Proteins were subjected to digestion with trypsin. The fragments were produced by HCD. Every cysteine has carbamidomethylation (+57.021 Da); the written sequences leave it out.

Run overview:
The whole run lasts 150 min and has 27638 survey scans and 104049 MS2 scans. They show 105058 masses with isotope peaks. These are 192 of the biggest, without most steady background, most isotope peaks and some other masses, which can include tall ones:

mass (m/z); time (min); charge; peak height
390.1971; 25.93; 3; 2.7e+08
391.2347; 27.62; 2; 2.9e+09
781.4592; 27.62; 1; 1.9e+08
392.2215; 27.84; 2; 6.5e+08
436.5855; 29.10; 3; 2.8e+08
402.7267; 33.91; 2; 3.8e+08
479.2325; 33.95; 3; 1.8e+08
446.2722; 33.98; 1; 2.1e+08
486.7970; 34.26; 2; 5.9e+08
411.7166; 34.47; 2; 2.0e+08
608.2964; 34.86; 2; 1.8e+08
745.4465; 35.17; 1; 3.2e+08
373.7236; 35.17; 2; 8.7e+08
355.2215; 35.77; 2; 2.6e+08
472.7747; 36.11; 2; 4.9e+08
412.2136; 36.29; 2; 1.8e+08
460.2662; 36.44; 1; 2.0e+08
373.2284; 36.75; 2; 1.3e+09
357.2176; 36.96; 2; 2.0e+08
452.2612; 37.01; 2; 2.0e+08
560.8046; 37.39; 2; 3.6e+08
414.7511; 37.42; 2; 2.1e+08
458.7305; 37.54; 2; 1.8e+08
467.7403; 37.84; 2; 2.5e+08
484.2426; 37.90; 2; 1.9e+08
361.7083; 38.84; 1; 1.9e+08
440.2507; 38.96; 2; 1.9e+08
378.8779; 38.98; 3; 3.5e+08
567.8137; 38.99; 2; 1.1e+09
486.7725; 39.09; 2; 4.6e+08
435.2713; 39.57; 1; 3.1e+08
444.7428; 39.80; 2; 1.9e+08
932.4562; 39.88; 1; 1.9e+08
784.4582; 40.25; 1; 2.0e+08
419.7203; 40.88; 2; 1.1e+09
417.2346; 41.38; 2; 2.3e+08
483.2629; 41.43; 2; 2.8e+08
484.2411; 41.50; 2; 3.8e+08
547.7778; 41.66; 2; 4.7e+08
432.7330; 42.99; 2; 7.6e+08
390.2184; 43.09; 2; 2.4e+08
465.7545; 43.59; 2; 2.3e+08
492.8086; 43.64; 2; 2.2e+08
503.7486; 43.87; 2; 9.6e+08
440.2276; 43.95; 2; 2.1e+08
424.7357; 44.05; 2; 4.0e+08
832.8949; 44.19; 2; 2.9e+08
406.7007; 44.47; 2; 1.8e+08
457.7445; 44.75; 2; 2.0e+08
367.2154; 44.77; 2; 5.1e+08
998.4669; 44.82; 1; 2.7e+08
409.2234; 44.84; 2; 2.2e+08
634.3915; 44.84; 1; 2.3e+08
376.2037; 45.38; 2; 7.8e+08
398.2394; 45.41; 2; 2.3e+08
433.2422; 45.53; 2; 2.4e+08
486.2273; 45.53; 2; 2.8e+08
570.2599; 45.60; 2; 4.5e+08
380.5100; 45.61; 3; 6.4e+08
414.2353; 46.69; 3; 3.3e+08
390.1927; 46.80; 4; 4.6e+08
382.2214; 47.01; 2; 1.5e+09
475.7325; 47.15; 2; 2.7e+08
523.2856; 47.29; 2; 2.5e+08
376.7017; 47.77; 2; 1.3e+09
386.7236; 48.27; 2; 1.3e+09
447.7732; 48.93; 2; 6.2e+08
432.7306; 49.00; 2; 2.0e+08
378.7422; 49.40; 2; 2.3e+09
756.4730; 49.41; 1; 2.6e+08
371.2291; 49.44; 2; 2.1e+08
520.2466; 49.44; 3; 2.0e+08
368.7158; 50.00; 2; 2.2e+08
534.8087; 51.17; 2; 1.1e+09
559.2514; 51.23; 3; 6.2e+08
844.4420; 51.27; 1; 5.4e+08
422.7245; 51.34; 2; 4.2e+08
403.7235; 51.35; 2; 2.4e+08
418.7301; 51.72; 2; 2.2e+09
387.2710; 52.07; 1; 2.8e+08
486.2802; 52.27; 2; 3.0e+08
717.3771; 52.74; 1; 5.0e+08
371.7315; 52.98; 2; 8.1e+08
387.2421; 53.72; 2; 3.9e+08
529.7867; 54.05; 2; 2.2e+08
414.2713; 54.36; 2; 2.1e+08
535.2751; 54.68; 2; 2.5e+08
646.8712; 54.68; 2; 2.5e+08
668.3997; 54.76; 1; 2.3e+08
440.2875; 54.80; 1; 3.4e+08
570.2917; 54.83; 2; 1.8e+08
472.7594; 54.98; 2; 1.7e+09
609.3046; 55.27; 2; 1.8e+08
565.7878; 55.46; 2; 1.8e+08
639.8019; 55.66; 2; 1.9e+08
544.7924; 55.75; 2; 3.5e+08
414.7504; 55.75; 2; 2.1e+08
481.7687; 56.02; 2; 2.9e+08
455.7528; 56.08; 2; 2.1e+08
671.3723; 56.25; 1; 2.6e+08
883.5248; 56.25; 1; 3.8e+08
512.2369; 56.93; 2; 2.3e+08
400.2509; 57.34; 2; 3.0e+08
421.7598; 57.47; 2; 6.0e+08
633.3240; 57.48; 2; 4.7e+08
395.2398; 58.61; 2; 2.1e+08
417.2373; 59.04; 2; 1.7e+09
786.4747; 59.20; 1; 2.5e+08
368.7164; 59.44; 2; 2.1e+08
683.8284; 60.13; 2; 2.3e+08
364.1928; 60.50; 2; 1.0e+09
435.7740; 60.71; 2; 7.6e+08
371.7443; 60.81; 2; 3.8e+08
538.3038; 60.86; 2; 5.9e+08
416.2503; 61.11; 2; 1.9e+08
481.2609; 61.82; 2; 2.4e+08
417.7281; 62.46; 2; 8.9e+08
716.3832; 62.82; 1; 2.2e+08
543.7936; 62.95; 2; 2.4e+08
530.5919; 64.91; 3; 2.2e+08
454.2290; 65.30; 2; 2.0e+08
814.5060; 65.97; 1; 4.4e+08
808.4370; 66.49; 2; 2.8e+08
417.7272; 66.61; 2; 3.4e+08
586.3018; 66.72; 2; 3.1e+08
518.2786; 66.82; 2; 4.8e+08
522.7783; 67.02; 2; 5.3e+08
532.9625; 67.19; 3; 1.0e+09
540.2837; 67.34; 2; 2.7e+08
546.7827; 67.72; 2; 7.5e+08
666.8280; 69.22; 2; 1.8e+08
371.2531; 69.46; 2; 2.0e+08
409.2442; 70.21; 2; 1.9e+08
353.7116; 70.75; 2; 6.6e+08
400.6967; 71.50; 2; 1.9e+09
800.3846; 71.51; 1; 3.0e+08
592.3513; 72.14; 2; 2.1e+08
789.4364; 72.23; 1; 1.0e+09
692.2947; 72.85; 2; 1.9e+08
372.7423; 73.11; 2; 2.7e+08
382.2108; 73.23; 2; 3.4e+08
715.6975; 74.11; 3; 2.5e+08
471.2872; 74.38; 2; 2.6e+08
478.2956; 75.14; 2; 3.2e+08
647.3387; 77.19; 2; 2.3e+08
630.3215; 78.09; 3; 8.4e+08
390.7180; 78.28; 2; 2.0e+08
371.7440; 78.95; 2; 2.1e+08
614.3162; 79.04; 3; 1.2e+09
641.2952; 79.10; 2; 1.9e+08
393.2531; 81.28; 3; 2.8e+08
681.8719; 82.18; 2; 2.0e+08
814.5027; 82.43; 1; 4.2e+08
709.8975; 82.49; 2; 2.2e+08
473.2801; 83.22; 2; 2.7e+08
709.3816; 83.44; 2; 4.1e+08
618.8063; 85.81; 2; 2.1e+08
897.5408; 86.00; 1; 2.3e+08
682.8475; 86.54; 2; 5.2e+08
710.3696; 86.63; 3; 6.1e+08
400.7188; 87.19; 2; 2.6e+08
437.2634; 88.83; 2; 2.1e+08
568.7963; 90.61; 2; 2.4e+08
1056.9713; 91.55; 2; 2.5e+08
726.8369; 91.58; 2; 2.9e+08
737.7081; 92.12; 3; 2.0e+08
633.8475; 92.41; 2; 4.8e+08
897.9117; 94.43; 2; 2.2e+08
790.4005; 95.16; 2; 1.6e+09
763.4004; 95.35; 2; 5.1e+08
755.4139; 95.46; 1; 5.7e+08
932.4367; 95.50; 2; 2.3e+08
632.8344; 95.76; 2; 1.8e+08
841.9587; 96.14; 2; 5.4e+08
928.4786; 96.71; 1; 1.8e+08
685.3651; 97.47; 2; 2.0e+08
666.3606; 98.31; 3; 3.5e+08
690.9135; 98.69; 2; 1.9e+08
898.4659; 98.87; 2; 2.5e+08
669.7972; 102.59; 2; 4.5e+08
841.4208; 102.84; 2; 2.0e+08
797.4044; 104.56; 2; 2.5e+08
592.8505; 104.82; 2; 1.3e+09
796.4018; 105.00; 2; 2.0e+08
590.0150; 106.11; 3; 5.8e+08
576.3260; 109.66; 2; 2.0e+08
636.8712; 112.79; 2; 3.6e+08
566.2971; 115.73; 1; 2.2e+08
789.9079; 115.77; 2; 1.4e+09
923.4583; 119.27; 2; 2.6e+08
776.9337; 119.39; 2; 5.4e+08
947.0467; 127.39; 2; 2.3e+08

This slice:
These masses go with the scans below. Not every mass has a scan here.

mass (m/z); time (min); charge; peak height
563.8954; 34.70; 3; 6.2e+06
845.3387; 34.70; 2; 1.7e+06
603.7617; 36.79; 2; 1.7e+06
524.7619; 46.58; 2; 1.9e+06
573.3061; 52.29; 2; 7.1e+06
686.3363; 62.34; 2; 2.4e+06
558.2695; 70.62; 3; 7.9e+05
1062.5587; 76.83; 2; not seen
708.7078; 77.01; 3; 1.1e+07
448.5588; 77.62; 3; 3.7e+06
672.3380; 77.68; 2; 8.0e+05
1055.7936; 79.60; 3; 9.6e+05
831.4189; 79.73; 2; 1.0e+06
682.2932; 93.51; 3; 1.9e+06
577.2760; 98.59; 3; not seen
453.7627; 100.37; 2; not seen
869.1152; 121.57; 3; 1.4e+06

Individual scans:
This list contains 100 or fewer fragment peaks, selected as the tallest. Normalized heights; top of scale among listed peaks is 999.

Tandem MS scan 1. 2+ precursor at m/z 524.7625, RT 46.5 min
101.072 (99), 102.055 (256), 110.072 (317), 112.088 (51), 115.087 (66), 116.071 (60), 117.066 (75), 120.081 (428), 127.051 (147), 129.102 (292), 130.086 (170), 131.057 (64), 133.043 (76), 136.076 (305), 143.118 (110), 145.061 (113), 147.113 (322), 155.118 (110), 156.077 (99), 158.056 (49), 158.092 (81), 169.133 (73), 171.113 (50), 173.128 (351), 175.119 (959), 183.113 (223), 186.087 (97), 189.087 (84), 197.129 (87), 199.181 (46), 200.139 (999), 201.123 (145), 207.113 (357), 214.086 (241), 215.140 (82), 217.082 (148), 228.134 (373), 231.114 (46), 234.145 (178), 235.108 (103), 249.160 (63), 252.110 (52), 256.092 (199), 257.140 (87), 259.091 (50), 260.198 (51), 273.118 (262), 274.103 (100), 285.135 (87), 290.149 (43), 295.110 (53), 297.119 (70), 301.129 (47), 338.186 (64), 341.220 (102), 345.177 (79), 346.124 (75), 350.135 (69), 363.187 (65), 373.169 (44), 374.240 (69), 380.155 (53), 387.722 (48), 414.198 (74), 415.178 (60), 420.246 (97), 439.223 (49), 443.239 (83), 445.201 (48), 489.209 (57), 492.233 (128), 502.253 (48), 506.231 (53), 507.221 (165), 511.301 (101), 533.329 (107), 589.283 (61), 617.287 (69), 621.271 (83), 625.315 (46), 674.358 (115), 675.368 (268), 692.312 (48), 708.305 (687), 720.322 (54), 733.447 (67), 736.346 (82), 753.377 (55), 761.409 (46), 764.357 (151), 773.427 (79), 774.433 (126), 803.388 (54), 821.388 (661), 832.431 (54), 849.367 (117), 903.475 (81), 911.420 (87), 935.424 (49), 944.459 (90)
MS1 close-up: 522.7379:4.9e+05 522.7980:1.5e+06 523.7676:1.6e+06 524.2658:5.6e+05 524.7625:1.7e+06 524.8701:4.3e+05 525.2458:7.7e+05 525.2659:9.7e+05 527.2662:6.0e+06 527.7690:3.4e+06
Top candidate: NLISEEESK - 99%
Peaks accounted for:
  102.055 immonium E
  129.102 y(1)-H2O
  130.086 y(1)-NH3
  147.113 y(1)
  200.139 a(2)
  228.134 b(2)
  234.145 y(2)
  341.220 b(3)
  345.177 y(3)-H2O
  346.124 int(SEE)
  363.187 y(3)
  492.233 y(4)
  621.271 y(5)
  708.305 y(6)
  821.388 y(7)
Likely also present: SLEMSPEEK (2+), giving b(2) 201.123, y(4) 502.253, y(5) 589.283, y(6) 720.322, y(7) 849.367

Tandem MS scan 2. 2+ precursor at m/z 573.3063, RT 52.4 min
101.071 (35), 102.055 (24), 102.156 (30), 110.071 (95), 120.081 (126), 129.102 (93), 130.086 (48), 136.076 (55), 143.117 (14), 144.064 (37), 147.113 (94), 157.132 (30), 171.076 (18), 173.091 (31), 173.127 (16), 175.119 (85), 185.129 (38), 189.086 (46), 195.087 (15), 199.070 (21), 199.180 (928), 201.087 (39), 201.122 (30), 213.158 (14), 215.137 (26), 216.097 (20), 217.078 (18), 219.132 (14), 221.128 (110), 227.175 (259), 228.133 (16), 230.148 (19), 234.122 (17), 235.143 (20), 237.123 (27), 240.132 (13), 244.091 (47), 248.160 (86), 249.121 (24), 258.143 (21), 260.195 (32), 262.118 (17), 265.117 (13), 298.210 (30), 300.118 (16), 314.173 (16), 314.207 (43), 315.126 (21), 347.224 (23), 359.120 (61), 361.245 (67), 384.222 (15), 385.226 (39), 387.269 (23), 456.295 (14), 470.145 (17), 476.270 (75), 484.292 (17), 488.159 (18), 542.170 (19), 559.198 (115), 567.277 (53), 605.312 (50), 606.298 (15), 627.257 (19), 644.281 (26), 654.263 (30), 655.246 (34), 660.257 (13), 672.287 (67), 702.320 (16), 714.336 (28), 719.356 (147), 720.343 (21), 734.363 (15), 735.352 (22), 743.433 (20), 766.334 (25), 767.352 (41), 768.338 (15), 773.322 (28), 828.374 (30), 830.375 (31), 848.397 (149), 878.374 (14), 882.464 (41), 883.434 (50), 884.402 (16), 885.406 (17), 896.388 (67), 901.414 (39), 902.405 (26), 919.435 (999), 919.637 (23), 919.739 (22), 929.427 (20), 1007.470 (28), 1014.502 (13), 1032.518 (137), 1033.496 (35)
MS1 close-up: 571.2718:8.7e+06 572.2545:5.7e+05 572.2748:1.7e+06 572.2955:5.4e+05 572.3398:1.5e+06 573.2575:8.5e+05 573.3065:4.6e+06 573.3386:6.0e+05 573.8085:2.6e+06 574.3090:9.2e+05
Top candidate: IIAENEDITK - 99%
Peaks accounted for:
  102.055 immonium E
  129.102 y(1)-H2O
  130.086 y(1)-NH3
  147.113 y(1)
  157.132 int(IA-CO)
  173.091 int(AE-CO)
  185.129 int(IA)
  199.180 a(2)
  201.087 int(AE)
  215.137 int(IT)
  216.097 int(EN-CO)
  227.175 b(2)
  230.148 y(2)-H2O
  244.091 int(EN)
  248.160 y(2)
  298.210 b(3)
  314.173 int(IAE)
  359.120 int(NED)
  361.245 y(3)
  476.270 y(4)
  488.159 int(ENED)
  605.312 y(5)
  719.356 y(6)
  767.352 b(7)-H2O
  768.338 b(7)-NH3
  848.397 y(7)
  902.405 y(8)-NH3
  919.435 y(8)
  1014.502 y(9)-H2O
  1032.518 y(9)

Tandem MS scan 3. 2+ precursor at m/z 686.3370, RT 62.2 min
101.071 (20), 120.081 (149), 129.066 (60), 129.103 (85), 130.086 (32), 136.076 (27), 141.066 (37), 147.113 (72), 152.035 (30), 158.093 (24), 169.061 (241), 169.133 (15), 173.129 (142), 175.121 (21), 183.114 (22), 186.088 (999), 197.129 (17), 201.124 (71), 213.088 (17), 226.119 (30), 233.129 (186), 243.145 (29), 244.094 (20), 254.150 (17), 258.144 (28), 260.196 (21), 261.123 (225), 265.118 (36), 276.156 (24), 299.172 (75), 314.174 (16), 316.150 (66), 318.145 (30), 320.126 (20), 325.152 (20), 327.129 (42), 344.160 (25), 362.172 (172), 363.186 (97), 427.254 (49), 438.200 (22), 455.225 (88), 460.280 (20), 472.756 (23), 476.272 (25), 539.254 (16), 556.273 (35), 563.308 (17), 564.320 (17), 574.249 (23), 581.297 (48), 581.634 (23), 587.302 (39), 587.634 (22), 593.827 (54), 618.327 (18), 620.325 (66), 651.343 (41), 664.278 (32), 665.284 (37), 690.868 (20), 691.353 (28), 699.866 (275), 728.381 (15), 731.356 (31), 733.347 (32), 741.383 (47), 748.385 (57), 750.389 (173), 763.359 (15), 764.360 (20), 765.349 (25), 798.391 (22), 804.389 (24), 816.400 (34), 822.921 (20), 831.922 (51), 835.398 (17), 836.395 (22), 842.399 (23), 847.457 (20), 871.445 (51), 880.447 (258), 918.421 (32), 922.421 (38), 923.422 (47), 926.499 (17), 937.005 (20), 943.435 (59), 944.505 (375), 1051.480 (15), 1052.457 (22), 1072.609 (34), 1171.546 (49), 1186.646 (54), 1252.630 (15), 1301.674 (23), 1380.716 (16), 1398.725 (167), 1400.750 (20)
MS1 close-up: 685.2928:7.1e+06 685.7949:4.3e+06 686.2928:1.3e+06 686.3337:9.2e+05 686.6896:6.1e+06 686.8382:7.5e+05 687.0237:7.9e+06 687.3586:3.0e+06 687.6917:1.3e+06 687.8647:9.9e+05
Top candidate: SIDITTTNSYEK - 80%; alternatively something unlisted - 20%
Peaks accounted for:
  129.103 y(1)-H2O
  130.086 y(1)-NH3
  136.076 immonium Y
  147.113 y(1)
  173.129 a(2)
  183.114 b(2)-H2O
  201.124 b(2)
  258.144 y(2)-H2O
  276.156 y(2)
  316.150 b(3)
  362.172 y(6)-H2O^2
  842.399 y(7)
  943.435 y(8)
  1171.546 y(10)

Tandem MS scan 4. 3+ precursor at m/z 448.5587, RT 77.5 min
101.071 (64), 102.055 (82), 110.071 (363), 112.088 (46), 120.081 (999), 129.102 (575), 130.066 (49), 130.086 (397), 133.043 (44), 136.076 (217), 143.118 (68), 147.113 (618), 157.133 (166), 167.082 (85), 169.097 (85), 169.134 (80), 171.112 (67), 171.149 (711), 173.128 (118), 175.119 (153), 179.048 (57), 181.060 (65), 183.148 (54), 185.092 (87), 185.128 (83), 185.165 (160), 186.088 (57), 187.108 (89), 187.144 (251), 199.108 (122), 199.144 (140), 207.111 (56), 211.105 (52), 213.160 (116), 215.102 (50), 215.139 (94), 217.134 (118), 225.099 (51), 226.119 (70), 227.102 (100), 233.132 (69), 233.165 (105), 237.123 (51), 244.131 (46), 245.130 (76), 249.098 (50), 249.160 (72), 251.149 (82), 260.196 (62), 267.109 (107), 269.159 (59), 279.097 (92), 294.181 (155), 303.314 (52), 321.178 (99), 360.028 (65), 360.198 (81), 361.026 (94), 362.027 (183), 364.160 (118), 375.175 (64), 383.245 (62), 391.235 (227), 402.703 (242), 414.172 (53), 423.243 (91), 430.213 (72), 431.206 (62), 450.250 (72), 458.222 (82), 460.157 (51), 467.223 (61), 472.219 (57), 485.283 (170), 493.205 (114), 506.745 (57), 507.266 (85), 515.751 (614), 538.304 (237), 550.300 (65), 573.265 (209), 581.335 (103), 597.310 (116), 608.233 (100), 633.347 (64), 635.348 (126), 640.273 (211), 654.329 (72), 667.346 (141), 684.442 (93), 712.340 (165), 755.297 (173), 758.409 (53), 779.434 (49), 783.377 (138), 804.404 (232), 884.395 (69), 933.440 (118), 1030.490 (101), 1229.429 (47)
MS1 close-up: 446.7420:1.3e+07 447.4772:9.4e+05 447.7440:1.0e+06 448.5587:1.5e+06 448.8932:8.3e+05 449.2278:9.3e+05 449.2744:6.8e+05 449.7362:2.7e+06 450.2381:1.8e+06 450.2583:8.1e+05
Top candidate: VVDPEHEFPFK - 99%
Peaks accounted for:
  102.055 immonium E
  110.071 immonium H
  120.081 immonium F
  129.102 y(1)-H2O
  130.086 y(1)-NH3
  147.113 y(1)
  171.149 a(2)
  187.108 int(VD-CO)
  199.108 int(PE-CO)
  199.144 b(2)
  215.102 int(VD)
  217.134 int(FP-CO)
  227.102 int(PE)
  245.130 int(FP)
  249.098 int(EH-H2O)
  267.109 int(EH)
  294.181 y(2)
  364.160 int(PEH)
  391.235 y(3)
  402.703 y(6)^2
  458.222 y(7)-H2O^2
  467.223 y(7)^2
  493.205 int(PEHE)
  506.745 y(8)-H2O^2
  515.751 y(8)^2
  538.304 y(4)
  573.265 y(9)^2
  640.273 int(PEHEF)
  667.346 y(5)
  804.404 y(6)
  933.440 y(7)
  1030.490 y(8)

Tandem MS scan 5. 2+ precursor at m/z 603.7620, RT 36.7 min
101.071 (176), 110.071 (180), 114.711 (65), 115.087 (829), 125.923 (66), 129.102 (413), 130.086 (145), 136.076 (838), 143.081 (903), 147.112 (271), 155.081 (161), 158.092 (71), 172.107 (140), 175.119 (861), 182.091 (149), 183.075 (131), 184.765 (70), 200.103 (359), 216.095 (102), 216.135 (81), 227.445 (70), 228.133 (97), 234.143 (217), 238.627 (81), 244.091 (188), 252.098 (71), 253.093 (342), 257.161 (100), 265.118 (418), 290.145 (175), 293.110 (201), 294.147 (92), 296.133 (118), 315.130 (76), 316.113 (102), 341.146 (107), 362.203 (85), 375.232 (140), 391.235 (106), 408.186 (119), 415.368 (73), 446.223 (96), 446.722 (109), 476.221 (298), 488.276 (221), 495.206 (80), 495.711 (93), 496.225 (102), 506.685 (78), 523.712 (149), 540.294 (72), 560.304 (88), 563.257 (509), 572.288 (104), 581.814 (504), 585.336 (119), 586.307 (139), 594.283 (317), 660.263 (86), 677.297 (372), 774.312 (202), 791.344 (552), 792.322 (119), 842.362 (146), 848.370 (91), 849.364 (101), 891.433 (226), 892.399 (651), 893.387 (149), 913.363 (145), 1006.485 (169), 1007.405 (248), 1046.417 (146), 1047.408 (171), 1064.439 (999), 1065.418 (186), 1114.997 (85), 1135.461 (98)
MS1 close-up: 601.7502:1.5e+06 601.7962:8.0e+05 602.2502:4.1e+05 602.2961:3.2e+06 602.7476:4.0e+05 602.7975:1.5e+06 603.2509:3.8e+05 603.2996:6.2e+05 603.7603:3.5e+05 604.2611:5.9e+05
Top candidate: AAGDTNNSWDR - 99%
Peaks accounted for:
  115.087 a(2)
  143.081 b(2)
  158.092 y(1)-NH3
  172.107 a(3)
  175.119 y(1)
  182.091 b(3)-H2O
  200.103 b(3)
  244.091 int(AGD)
  290.145 y(2)
  315.130 b(4)
  476.221 y(3)
  495.206 y(8)-H2O^2
  495.711 y(8)-H2O^2 13C
  523.712 y(9)-H2O^2
  563.257 y(4)
  677.297 y(5)
  774.312 y(6)-NH3
  791.344 y(6)
  892.399 y(7)
  1046.417 y(9)-H2O
  1047.408 y(9)-NH3
  1064.439 y(9)

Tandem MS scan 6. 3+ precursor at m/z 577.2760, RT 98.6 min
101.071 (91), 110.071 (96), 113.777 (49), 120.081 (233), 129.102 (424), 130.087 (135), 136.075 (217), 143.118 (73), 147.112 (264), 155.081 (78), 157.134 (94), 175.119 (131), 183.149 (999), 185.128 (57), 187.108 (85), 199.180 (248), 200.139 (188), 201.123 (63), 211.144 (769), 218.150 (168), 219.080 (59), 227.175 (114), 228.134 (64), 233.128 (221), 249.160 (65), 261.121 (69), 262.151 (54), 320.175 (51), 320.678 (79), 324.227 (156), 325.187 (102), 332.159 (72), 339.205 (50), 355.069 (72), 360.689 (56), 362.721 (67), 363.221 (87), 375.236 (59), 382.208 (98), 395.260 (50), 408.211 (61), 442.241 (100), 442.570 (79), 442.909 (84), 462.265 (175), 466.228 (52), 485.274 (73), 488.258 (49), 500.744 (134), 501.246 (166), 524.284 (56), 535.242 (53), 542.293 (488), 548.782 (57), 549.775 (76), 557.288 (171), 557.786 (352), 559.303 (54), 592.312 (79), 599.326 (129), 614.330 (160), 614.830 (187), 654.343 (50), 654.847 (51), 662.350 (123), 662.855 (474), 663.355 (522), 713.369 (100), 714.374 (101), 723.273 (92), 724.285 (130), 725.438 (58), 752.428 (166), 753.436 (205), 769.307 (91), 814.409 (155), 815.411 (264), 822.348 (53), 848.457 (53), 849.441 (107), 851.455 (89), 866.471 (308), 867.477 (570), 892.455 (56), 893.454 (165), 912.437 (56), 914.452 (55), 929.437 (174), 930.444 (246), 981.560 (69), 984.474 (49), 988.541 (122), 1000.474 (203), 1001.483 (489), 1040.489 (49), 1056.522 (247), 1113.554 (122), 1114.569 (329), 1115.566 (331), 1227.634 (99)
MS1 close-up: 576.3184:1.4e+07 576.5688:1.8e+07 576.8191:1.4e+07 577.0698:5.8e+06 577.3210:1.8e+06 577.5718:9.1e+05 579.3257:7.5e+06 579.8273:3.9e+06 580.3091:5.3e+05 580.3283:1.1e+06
Top candidate: none found

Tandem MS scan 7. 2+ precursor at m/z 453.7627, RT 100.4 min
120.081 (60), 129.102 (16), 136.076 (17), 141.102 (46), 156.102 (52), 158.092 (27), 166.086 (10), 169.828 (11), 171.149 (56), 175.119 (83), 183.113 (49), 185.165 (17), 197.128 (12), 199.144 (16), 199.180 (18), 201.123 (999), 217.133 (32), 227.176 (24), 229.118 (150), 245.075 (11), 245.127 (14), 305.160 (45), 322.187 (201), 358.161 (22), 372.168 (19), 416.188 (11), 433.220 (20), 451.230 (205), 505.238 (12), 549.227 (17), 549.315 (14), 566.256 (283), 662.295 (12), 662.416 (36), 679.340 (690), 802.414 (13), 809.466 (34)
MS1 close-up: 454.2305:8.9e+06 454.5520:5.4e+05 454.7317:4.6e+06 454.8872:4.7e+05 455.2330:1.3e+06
Top candidate: none found

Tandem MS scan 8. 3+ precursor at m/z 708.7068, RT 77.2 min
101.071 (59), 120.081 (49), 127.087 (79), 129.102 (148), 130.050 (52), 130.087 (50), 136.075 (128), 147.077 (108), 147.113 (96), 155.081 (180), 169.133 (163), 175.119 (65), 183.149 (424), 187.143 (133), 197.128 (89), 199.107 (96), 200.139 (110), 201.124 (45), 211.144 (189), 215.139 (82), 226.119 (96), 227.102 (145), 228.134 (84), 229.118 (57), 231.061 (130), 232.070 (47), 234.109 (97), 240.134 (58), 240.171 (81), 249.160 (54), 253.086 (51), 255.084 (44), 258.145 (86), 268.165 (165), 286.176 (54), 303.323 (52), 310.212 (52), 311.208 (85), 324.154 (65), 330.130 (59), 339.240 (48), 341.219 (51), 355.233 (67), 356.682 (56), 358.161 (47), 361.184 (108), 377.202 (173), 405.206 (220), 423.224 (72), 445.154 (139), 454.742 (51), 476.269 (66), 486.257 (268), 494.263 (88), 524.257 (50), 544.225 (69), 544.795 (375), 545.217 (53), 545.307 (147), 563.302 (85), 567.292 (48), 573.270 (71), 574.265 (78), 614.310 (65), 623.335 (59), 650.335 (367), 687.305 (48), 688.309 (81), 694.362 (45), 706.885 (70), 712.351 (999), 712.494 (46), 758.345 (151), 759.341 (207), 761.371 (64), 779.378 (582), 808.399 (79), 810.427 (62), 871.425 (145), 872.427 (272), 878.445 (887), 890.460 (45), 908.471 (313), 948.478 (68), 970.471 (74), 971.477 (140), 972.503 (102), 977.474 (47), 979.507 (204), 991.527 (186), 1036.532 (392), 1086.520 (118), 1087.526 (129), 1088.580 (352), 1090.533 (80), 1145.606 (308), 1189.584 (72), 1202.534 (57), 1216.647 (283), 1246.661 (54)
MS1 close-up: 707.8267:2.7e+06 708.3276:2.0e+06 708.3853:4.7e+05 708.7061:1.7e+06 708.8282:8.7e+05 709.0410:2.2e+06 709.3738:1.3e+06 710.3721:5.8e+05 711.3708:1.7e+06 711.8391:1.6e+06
Top candidate: KEEVPEPVAGPIVESSVTEK - 99%
Peaks accounted for:
  127.087 int(GP-CO)
  129.102 y(1)-H2O
  130.087 y(1)-NH3
  147.113 y(1)
  155.081 int(GP)
  169.133 int(VP-CO)
  183.149 int(PI-CO)
  197.128 int(VP)
  199.107 int(PE-CO)
  201.124 int(VT)
  211.144 int(PI)
  226.119 int(AGP)
  227.102 int(PE)
  228.134 int(VAG)
  229.118 int(EV)
  240.134 b(2)-H2O
  258.145 b(2)
  268.165 int(PVA)
  310.212 int(PIV)
  324.154 int(PEP)
  356.682 b(6)^2
  358.161 int(EEV)
  377.202 y(3)
  405.206 b(7)^2
  423.224 int(VPEP)
  454.742 b(8)^2
  476.269 y(4)
  486.257 b(4)
  494.263 int(PEPVA)
  544.795 y(10)^2
  563.302 y(5)
  567.292 b(11)^2
  650.335 y(6)
  706.885 y(14)^2
  712.351 b(6)
  761.371 y(7)-H2O
  779.378 y(7)
  878.445 y(8)
  890.460 b(8)-H2O
  908.471 b(8)
  979.507 b(9)
  991.527 y(9)
  1036.532 b(10)
  1088.580 y(10)
  1145.606 y(11)
  1216.647 y(12)
  1246.661 b(12)

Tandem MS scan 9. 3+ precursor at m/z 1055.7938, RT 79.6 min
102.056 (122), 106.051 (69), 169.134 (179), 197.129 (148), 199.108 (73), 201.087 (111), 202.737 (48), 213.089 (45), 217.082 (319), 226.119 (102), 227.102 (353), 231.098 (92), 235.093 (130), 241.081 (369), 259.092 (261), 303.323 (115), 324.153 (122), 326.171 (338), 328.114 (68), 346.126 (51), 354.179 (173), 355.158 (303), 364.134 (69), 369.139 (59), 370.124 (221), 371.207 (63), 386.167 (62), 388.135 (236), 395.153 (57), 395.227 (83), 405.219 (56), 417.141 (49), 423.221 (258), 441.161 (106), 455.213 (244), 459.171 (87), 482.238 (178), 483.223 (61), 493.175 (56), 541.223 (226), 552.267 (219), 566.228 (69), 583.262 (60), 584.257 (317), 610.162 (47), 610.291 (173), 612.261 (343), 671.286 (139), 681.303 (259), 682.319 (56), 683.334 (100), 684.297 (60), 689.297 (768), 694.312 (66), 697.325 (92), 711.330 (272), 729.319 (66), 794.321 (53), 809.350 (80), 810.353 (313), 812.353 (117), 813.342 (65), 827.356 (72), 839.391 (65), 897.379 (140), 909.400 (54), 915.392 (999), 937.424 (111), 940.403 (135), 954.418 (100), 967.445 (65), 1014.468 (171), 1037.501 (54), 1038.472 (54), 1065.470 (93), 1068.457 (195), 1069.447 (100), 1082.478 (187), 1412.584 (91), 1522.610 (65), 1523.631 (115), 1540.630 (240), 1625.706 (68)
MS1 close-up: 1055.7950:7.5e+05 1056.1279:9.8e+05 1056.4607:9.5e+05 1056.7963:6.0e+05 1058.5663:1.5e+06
Top candidate: EEEAPQQQQSEQQPEQGEAVPEPVEEES - 99%
Peaks accounted for:
  102.056 a(1)
  106.051 y(1)
  169.134 int(VP-CO)
  197.129 int(VP)
  199.108 int(PE-CO)
  201.087 int(EA)
  217.082 y(2)-H2O
  226.119 int(PQ)
  227.102 int(PE)
  231.098 a(2)
  235.093 y(2)
  241.081 b(2)-H2O
  259.092 b(2)
  324.153 int(PEP)
  326.171 int(VPE)
  346.126 y(3)-H2O
  354.179 int(PQQ)
  355.158 int(QPE)
  364.134 y(3)
  370.124 b(3)-H2O
  386.167 int(EQQ)
  388.135 b(3)
  423.221 int(VPEP)
  441.161 b(4)-H2O
  455.213 int(EPVE)
  459.171 b(4)
  482.238 int(PQQQ)
  493.175 y(4)
  541.223 int(PEQGE)
  552.267 int(PEPVE)
  584.257 int(PVEEE)
  610.291 int(PQQQQ)
  612.261 int(PEQGEA)
  671.286 y(6)-H2O
  681.303 int(PEPVEE)
  684.297 b(6)
  689.297 y(6)
  697.325 int(PQQQQS)
  794.321 b(7)-H2O
  812.353 b(7)
  897.379 y(8)-H2O
  915.392 y(8)
  940.403 b(8)
  1014.468 y(9)
  1068.457 b(9)
  1412.584 b(12)
  1522.610 b(13)-H2O
  1523.631 b(13)-NH3
  1540.630 b(13)
  1625.706 y(15)

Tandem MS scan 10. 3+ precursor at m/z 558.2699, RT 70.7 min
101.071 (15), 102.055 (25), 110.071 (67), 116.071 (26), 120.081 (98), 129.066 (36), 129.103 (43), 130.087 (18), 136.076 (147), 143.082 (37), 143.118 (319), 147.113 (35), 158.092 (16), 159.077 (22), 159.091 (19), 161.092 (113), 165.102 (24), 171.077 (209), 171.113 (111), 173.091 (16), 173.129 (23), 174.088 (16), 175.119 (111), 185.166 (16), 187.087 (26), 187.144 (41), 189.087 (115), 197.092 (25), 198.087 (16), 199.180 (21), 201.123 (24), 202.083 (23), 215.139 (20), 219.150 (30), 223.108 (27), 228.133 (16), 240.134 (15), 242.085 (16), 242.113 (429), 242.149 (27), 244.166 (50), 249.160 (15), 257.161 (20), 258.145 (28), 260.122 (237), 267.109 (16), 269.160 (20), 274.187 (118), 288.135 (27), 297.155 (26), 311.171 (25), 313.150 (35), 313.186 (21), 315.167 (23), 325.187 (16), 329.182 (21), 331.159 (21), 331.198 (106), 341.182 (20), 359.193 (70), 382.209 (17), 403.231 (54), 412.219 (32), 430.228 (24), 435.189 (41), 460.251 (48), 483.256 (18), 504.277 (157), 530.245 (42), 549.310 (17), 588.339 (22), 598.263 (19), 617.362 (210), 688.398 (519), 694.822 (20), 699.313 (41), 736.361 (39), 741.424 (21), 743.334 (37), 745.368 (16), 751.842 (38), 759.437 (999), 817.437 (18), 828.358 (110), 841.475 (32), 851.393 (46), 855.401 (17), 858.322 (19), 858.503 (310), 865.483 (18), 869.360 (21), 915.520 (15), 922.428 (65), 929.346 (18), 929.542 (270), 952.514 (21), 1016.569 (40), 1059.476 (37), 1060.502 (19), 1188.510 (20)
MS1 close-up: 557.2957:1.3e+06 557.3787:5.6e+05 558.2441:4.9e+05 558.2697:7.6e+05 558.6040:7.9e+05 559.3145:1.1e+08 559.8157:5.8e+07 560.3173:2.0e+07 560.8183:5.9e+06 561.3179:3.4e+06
Top candidate: GINSIEHADFEGVER - 95%
Peaks accounted for:
  102.055 immonium E
  110.071 immonium H
  120.081 immonium F
  143.118 a(2)
  158.092 y(1)-NH3
  171.113 b(2)
  175.119 y(1)
  257.161 a(3)
  403.231 y(3)
  460.251 y(4)
  530.245 y(9)^2
  598.263 b(11)-H2O^2
  694.822 y(12)^2
  736.361 y(6)
  743.334 y(13)-NH3^2
  751.842 y(13)^2
  851.393 y(7)
  922.428 y(8)
  1059.476 y(9)
  1188.510 y(10)

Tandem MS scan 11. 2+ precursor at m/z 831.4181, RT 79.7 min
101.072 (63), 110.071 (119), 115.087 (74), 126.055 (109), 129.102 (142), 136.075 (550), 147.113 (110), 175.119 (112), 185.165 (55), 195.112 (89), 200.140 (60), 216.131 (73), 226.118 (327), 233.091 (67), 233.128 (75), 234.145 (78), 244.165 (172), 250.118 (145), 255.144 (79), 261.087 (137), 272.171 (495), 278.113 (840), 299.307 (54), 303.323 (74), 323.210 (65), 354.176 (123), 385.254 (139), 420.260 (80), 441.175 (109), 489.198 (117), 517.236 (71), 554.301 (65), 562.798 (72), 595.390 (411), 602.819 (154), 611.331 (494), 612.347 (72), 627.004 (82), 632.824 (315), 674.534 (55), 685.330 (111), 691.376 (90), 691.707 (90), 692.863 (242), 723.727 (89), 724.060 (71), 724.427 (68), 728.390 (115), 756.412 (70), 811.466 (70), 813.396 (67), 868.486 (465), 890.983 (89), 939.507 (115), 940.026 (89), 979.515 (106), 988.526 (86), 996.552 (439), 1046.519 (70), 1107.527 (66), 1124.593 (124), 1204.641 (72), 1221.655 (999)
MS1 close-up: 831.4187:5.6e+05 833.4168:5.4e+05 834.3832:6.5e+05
Top candidate: YNYPQQGSEPLLPR - 99%
Peaks accounted for:
  101.072 immonium Q
  136.075 immonium Y
  175.119 y(1)
  226.118 int(PQ)
  250.118 a(2)
  255.144 y(2)-NH3
  261.087 b(2)-NH3
  272.171 y(2)
  278.113 b(2)
  354.176 int(PQQ)
  385.254 y(3)
  441.175 b(3)
  517.236 int(YPQQ)
  595.390 y(5)
  602.819 y(11)-NH3^2
  611.331 y(11)^2
  692.863 y(12)^2
  724.427 y(6)
  811.466 y(7)
  868.486 y(8)
  979.515 y(9)-NH3
  996.552 y(9)
  1124.593 y(10)
  1221.655 y(11)

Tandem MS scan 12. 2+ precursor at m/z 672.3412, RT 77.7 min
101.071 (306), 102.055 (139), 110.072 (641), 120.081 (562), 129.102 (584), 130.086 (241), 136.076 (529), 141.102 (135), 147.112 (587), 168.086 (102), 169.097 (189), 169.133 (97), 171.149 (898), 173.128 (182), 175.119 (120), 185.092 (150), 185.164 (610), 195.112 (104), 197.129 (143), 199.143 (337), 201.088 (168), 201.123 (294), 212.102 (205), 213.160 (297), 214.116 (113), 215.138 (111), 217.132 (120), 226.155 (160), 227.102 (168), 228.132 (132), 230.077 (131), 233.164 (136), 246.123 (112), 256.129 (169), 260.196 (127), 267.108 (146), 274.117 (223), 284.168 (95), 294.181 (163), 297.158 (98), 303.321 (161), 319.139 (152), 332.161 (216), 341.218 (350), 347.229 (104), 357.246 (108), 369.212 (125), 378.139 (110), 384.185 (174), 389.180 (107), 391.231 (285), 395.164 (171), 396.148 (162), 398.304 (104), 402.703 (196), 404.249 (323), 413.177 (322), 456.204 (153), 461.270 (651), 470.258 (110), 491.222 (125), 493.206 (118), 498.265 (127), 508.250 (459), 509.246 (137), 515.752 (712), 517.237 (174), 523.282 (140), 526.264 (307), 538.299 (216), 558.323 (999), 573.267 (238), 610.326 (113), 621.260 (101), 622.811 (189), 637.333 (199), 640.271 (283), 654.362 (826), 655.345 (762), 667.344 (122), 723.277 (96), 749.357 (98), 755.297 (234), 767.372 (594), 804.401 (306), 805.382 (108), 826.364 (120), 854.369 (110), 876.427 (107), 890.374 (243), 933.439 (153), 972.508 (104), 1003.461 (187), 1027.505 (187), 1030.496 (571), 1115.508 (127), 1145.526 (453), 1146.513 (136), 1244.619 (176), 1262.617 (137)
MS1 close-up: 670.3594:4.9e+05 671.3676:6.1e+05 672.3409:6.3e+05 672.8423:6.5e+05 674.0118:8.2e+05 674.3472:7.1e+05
Same neutral mass as scan 4, in a different charge state and at about the same time. The peaks in common include scan 4's y(4), y(5), y(6), y(6)^2, y(7), y(8), y(8)^2 and y(9)^2.
Top candidate: VVDPEHEFPFK - 90%
Peaks accounted for:
  102.055 immonium E
  110.072 immonium H
  120.081 immonium F
  129.102 y(1)-H2O
  130.086 y(1)-NH3
  147.112 y(1)
  171.149 a(2)
  199.143 b(2)
  294.181 y(2)
  378.139 int(EHE-H2O)
  391.231 y(3)
  396.148 int(EHE)
  402.703 y(6)^2
  493.206 int(PEHE)
  515.752 y(8)^2
  538.299 y(4)
  573.267 y(9)^2
  640.271 int(PEHEF)
  667.344 y(5)
  804.401 y(6)
  933.439 y(7)
  1030.496 y(8)
  1145.526 y(9)

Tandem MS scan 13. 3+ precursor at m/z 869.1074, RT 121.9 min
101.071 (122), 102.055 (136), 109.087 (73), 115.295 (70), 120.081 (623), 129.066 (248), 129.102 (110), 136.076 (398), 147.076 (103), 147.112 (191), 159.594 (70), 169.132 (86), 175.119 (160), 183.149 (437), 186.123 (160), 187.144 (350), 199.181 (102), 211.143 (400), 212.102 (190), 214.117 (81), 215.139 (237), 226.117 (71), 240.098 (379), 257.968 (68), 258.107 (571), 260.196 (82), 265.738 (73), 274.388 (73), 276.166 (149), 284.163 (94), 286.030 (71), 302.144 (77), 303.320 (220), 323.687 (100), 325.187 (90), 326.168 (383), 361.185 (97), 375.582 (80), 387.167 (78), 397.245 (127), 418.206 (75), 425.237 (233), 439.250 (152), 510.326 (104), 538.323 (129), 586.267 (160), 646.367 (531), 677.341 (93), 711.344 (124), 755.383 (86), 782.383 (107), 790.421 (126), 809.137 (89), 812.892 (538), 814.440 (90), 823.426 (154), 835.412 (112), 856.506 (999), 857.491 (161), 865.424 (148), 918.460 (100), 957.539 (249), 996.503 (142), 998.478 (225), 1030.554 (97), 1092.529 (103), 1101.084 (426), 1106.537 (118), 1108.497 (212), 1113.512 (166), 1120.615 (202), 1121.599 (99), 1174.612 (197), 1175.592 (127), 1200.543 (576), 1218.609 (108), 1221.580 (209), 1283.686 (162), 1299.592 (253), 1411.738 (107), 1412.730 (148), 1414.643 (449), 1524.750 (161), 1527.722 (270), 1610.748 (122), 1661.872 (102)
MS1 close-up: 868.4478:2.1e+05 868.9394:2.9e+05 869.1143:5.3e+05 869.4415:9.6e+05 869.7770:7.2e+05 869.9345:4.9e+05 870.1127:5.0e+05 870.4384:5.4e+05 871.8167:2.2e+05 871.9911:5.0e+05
Top candidate: EQFPNLQSHLQYYTPLPFLNR - 99%
Peaks accounted for:
  101.071 immonium Q
  102.055 a(1)
  120.081 immonium F
  136.076 immonium Y
  175.119 y(1)
  240.098 b(2)-H2O
  258.107 b(2)
  323.687 y(5)^2
  325.187 int(PNL)
  387.167 b(3)-H2O
  646.367 y(5)
  677.341 int(PNLQSH)
  711.344 b(6)-H2O
  856.506 y(7)
  957.539 y(8)
  1101.084 y(18)^2
  1120.615 y(9)
  1174.612 y(19)^2
  1283.686 y(10)
  1411.738 y(11)
  1412.730 y(11) 13C
  1661.872 y(13)

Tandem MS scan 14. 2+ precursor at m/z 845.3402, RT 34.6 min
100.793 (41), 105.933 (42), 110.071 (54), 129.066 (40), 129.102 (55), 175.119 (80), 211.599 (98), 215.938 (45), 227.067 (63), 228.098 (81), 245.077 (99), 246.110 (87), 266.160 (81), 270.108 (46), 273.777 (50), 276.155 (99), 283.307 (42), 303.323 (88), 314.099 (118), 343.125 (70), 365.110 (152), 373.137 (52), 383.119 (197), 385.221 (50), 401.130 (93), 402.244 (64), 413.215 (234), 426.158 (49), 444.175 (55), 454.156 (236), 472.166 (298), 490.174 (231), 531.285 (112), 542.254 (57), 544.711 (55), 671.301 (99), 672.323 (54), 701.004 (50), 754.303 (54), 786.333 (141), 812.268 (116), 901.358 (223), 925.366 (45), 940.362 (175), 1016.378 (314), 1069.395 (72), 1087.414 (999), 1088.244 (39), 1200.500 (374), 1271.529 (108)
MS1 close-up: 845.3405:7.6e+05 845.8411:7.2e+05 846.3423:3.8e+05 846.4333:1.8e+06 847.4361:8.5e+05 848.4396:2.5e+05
Top candidate: EDSSAIADDDEEHKE - 99%
Peaks accounted for:
  110.071 immonium H
  227.067 b(2)-H2O
  228.098 int(SSA-H2O)
  245.077 b(2)
  246.110 int(SSA)
  266.160 int(HK)
  276.155 y(2)
  314.099 b(3)-H2O
  401.130 b(4)-H2O
  413.215 y(3)
  472.166 b(5)-H2O
  490.174 b(5)
  542.254 y(4)
  671.301 y(5)
  786.333 y(6)
  901.358 y(7)
  1016.378 y(8)
  1069.395 y(9)-H2O
  1087.414 y(9)
  1200.500 y(10)
  1271.529 y(11)

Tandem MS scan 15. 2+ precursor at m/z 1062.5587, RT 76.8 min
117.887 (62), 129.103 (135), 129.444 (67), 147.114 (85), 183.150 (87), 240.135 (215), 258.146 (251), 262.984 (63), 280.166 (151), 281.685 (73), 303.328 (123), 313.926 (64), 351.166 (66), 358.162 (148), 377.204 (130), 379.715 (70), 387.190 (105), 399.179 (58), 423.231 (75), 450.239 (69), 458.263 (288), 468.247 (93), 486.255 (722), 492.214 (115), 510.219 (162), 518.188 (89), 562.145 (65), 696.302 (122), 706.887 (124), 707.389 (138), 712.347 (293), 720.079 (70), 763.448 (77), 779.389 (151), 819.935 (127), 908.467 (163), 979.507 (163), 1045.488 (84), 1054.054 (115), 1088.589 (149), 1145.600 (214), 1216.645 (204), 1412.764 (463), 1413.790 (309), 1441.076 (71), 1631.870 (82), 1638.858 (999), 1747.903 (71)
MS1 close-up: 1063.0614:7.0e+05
Same neutral mass as scan 8, in a different charge state and at about the same time. The peaks in common include scan 8's b(9), y(1), y(3), y(7), y(10), y(11), y(12) and y(14)^2.
Top candidate: KEEVPEPVAGPIVESSVTEK - 99%
Peaks accounted for:
  129.103 y(1)-H2O
  147.114 y(1)
  240.135 b(2)-H2O
  258.146 b(2)
  358.162 int(EEV)
  377.204 y(3)
  387.190 b(3)
  458.263 y(4)-H2O
  468.247 b(4)-H2O
  486.255 b(4)
  706.887 y(14)^2
  707.389 y(14)^2 13C
  712.347 b(6)
  779.389 y(7)
  819.935 y(16)^2
  908.467 b(8)
  979.507 b(9)
  1054.054 precursor-NH3^2
  1088.589 y(10)
  1145.600 y(11)
  1216.645 y(12)
  1412.764 y(14)
  1638.858 y(16)
  1747.903 b(17)

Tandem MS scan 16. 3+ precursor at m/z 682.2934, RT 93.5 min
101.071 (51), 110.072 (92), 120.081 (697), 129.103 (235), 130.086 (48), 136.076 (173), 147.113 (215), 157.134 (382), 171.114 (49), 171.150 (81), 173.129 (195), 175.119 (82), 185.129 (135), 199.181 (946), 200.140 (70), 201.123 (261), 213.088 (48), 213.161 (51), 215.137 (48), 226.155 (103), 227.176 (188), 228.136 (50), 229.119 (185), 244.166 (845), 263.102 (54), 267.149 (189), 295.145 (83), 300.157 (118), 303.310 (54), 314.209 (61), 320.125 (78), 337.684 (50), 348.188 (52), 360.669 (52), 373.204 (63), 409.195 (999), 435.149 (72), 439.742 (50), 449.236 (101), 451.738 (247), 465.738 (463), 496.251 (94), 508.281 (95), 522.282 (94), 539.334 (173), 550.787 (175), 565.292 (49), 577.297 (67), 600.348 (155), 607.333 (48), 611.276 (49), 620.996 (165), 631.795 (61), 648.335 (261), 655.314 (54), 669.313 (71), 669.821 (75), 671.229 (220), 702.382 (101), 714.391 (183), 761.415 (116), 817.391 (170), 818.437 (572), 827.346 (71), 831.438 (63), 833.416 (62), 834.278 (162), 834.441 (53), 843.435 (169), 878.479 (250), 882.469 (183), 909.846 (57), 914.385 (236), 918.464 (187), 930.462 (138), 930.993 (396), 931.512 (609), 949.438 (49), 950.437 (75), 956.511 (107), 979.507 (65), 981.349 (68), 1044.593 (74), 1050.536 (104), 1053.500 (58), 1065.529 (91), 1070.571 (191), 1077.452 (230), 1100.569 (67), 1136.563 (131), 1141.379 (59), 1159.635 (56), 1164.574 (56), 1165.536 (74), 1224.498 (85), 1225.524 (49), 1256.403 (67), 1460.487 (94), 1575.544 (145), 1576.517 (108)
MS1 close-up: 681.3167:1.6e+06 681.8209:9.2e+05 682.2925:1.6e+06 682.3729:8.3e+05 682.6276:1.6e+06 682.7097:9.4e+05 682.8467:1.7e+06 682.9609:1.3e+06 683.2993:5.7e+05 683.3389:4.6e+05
Top candidate: LIDGFDCFYSTDDHDPK - 99%
Peaks accounted for:
  110.072 immonium H
  120.081 immonium F
  129.103 y(1)-H2O
  130.086 y(1)-NH3
  136.076 immonium Y
  147.113 y(1)
  199.181 a(2)
  226.155 y(2)-H2O
  227.176 b(2)
  244.166 y(2)
  314.209 a(3)
  320.125 int(DGF)
  435.149 int(DGFD)
  496.251 y(4)
  611.276 y(5)
  827.346 y(7)
  909.846 y(15)^2
  914.385 y(8)
  1077.452 y(9)
  1224.498 y(10)

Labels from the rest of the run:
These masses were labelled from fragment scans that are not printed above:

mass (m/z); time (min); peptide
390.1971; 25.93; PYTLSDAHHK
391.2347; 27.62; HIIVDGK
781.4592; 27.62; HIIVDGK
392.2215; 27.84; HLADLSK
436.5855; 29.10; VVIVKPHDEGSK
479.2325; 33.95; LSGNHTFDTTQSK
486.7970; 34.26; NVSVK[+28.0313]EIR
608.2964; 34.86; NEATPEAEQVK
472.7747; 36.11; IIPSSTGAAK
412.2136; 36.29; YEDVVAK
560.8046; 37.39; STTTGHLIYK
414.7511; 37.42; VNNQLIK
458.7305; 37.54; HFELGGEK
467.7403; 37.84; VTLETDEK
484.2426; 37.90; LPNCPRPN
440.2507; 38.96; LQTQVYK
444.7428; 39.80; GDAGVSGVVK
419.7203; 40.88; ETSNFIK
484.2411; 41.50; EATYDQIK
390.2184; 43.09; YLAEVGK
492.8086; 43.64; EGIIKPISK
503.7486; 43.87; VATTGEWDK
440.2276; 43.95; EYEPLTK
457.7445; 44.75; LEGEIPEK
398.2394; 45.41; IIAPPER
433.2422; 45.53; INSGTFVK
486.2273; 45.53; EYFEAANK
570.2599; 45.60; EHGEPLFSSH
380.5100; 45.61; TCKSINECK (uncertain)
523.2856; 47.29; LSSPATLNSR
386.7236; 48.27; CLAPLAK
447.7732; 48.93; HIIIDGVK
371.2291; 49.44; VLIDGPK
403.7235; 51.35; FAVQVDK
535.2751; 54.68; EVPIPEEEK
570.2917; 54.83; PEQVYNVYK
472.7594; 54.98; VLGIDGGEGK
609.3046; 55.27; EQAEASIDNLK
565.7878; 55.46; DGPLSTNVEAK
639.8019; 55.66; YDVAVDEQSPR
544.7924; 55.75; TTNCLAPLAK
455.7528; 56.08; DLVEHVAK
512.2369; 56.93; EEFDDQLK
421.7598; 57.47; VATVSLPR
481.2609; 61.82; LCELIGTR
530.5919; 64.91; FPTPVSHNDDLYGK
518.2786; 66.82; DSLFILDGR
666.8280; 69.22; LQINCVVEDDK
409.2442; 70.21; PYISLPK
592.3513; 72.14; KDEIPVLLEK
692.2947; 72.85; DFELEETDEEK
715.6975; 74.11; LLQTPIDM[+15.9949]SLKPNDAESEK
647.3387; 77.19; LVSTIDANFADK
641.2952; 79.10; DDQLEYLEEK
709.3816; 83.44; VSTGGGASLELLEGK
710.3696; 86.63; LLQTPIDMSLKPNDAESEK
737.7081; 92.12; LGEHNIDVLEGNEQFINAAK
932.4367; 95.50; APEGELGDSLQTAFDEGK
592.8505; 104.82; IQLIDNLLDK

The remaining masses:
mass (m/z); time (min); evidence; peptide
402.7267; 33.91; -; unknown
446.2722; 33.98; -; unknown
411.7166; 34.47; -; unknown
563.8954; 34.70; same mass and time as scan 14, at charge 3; EDSSAIADDDEEHKE
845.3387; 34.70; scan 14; EDSSAIADDDEEHKE
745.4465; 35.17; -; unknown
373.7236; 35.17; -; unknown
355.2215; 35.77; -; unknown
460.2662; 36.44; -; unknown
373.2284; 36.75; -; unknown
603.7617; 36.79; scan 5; AAGDTNNSWDR
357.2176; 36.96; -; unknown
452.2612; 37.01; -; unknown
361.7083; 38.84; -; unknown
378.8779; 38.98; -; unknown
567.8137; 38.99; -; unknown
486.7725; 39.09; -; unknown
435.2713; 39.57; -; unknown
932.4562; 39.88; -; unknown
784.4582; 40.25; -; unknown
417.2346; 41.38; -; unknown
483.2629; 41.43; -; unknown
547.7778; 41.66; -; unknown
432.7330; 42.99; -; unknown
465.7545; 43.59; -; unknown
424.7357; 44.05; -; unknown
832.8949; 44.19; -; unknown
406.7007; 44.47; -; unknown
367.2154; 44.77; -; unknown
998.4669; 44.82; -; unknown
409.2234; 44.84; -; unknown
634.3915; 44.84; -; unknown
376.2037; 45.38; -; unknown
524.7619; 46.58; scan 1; NLISEEESK
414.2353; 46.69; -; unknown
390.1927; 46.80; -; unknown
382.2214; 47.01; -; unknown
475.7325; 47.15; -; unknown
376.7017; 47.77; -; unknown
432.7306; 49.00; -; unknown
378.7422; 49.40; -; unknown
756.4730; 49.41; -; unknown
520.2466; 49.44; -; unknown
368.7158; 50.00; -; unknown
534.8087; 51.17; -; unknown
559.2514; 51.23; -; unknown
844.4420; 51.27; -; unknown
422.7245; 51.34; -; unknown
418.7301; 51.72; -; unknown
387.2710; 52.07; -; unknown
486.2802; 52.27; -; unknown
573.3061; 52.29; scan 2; IIAENEDITK
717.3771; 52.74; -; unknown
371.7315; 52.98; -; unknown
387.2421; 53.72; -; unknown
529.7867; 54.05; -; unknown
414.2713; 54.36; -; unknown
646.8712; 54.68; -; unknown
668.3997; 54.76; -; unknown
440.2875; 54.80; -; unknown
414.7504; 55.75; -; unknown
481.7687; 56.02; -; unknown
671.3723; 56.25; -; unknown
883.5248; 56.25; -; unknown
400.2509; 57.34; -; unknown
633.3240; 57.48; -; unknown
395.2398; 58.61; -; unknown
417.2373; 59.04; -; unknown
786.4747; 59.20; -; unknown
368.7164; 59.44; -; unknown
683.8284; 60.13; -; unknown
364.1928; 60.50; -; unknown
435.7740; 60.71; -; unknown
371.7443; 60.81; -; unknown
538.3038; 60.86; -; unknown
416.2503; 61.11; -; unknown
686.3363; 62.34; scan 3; SIDITTTNSYEK (uncertain)
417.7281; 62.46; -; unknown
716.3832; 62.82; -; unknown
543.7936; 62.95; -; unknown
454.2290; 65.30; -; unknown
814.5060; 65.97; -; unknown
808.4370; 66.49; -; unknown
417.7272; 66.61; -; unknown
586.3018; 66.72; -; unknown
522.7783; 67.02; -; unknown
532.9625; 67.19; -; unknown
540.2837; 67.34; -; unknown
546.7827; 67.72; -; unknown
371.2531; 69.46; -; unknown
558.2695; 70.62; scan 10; GINSIEHADFEGVER
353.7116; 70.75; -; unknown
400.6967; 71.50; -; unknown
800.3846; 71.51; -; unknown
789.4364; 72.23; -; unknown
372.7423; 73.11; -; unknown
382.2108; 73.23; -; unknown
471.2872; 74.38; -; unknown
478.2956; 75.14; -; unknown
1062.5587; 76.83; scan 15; KEEVPEPVAGPIVESSVTEK
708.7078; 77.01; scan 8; KEEVPEPVAGPIVESSVTEK
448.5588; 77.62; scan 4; VVDPEHEFPFK
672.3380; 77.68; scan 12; VVDPEHEFPFK
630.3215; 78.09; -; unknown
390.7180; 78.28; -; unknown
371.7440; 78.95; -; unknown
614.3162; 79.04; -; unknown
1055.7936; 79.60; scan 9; EEEAPQQQQSEQQPEQGEAVPEPVEEES
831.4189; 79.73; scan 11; YNYPQQGSEPLLPR
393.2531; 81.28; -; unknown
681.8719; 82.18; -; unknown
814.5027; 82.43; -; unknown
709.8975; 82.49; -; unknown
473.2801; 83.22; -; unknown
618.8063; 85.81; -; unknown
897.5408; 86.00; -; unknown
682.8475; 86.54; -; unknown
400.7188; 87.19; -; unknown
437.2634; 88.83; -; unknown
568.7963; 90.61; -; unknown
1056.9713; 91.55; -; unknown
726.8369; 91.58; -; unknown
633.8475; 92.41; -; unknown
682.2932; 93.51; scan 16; LIDGFDCFYSTDDHDPK
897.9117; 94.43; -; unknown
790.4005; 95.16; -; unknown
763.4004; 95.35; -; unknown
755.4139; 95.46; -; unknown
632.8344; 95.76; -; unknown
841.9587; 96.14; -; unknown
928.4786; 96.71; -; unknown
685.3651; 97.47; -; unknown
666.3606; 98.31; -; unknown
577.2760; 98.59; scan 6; unknown
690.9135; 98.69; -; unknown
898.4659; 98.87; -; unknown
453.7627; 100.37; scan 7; unknown
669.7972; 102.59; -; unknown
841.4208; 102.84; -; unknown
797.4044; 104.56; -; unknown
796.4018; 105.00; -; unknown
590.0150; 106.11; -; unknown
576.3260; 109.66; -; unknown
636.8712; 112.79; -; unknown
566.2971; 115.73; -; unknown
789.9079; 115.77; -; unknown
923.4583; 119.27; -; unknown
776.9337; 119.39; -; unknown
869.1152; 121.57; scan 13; EQFPNLQSHLQYYTPLPFLNR
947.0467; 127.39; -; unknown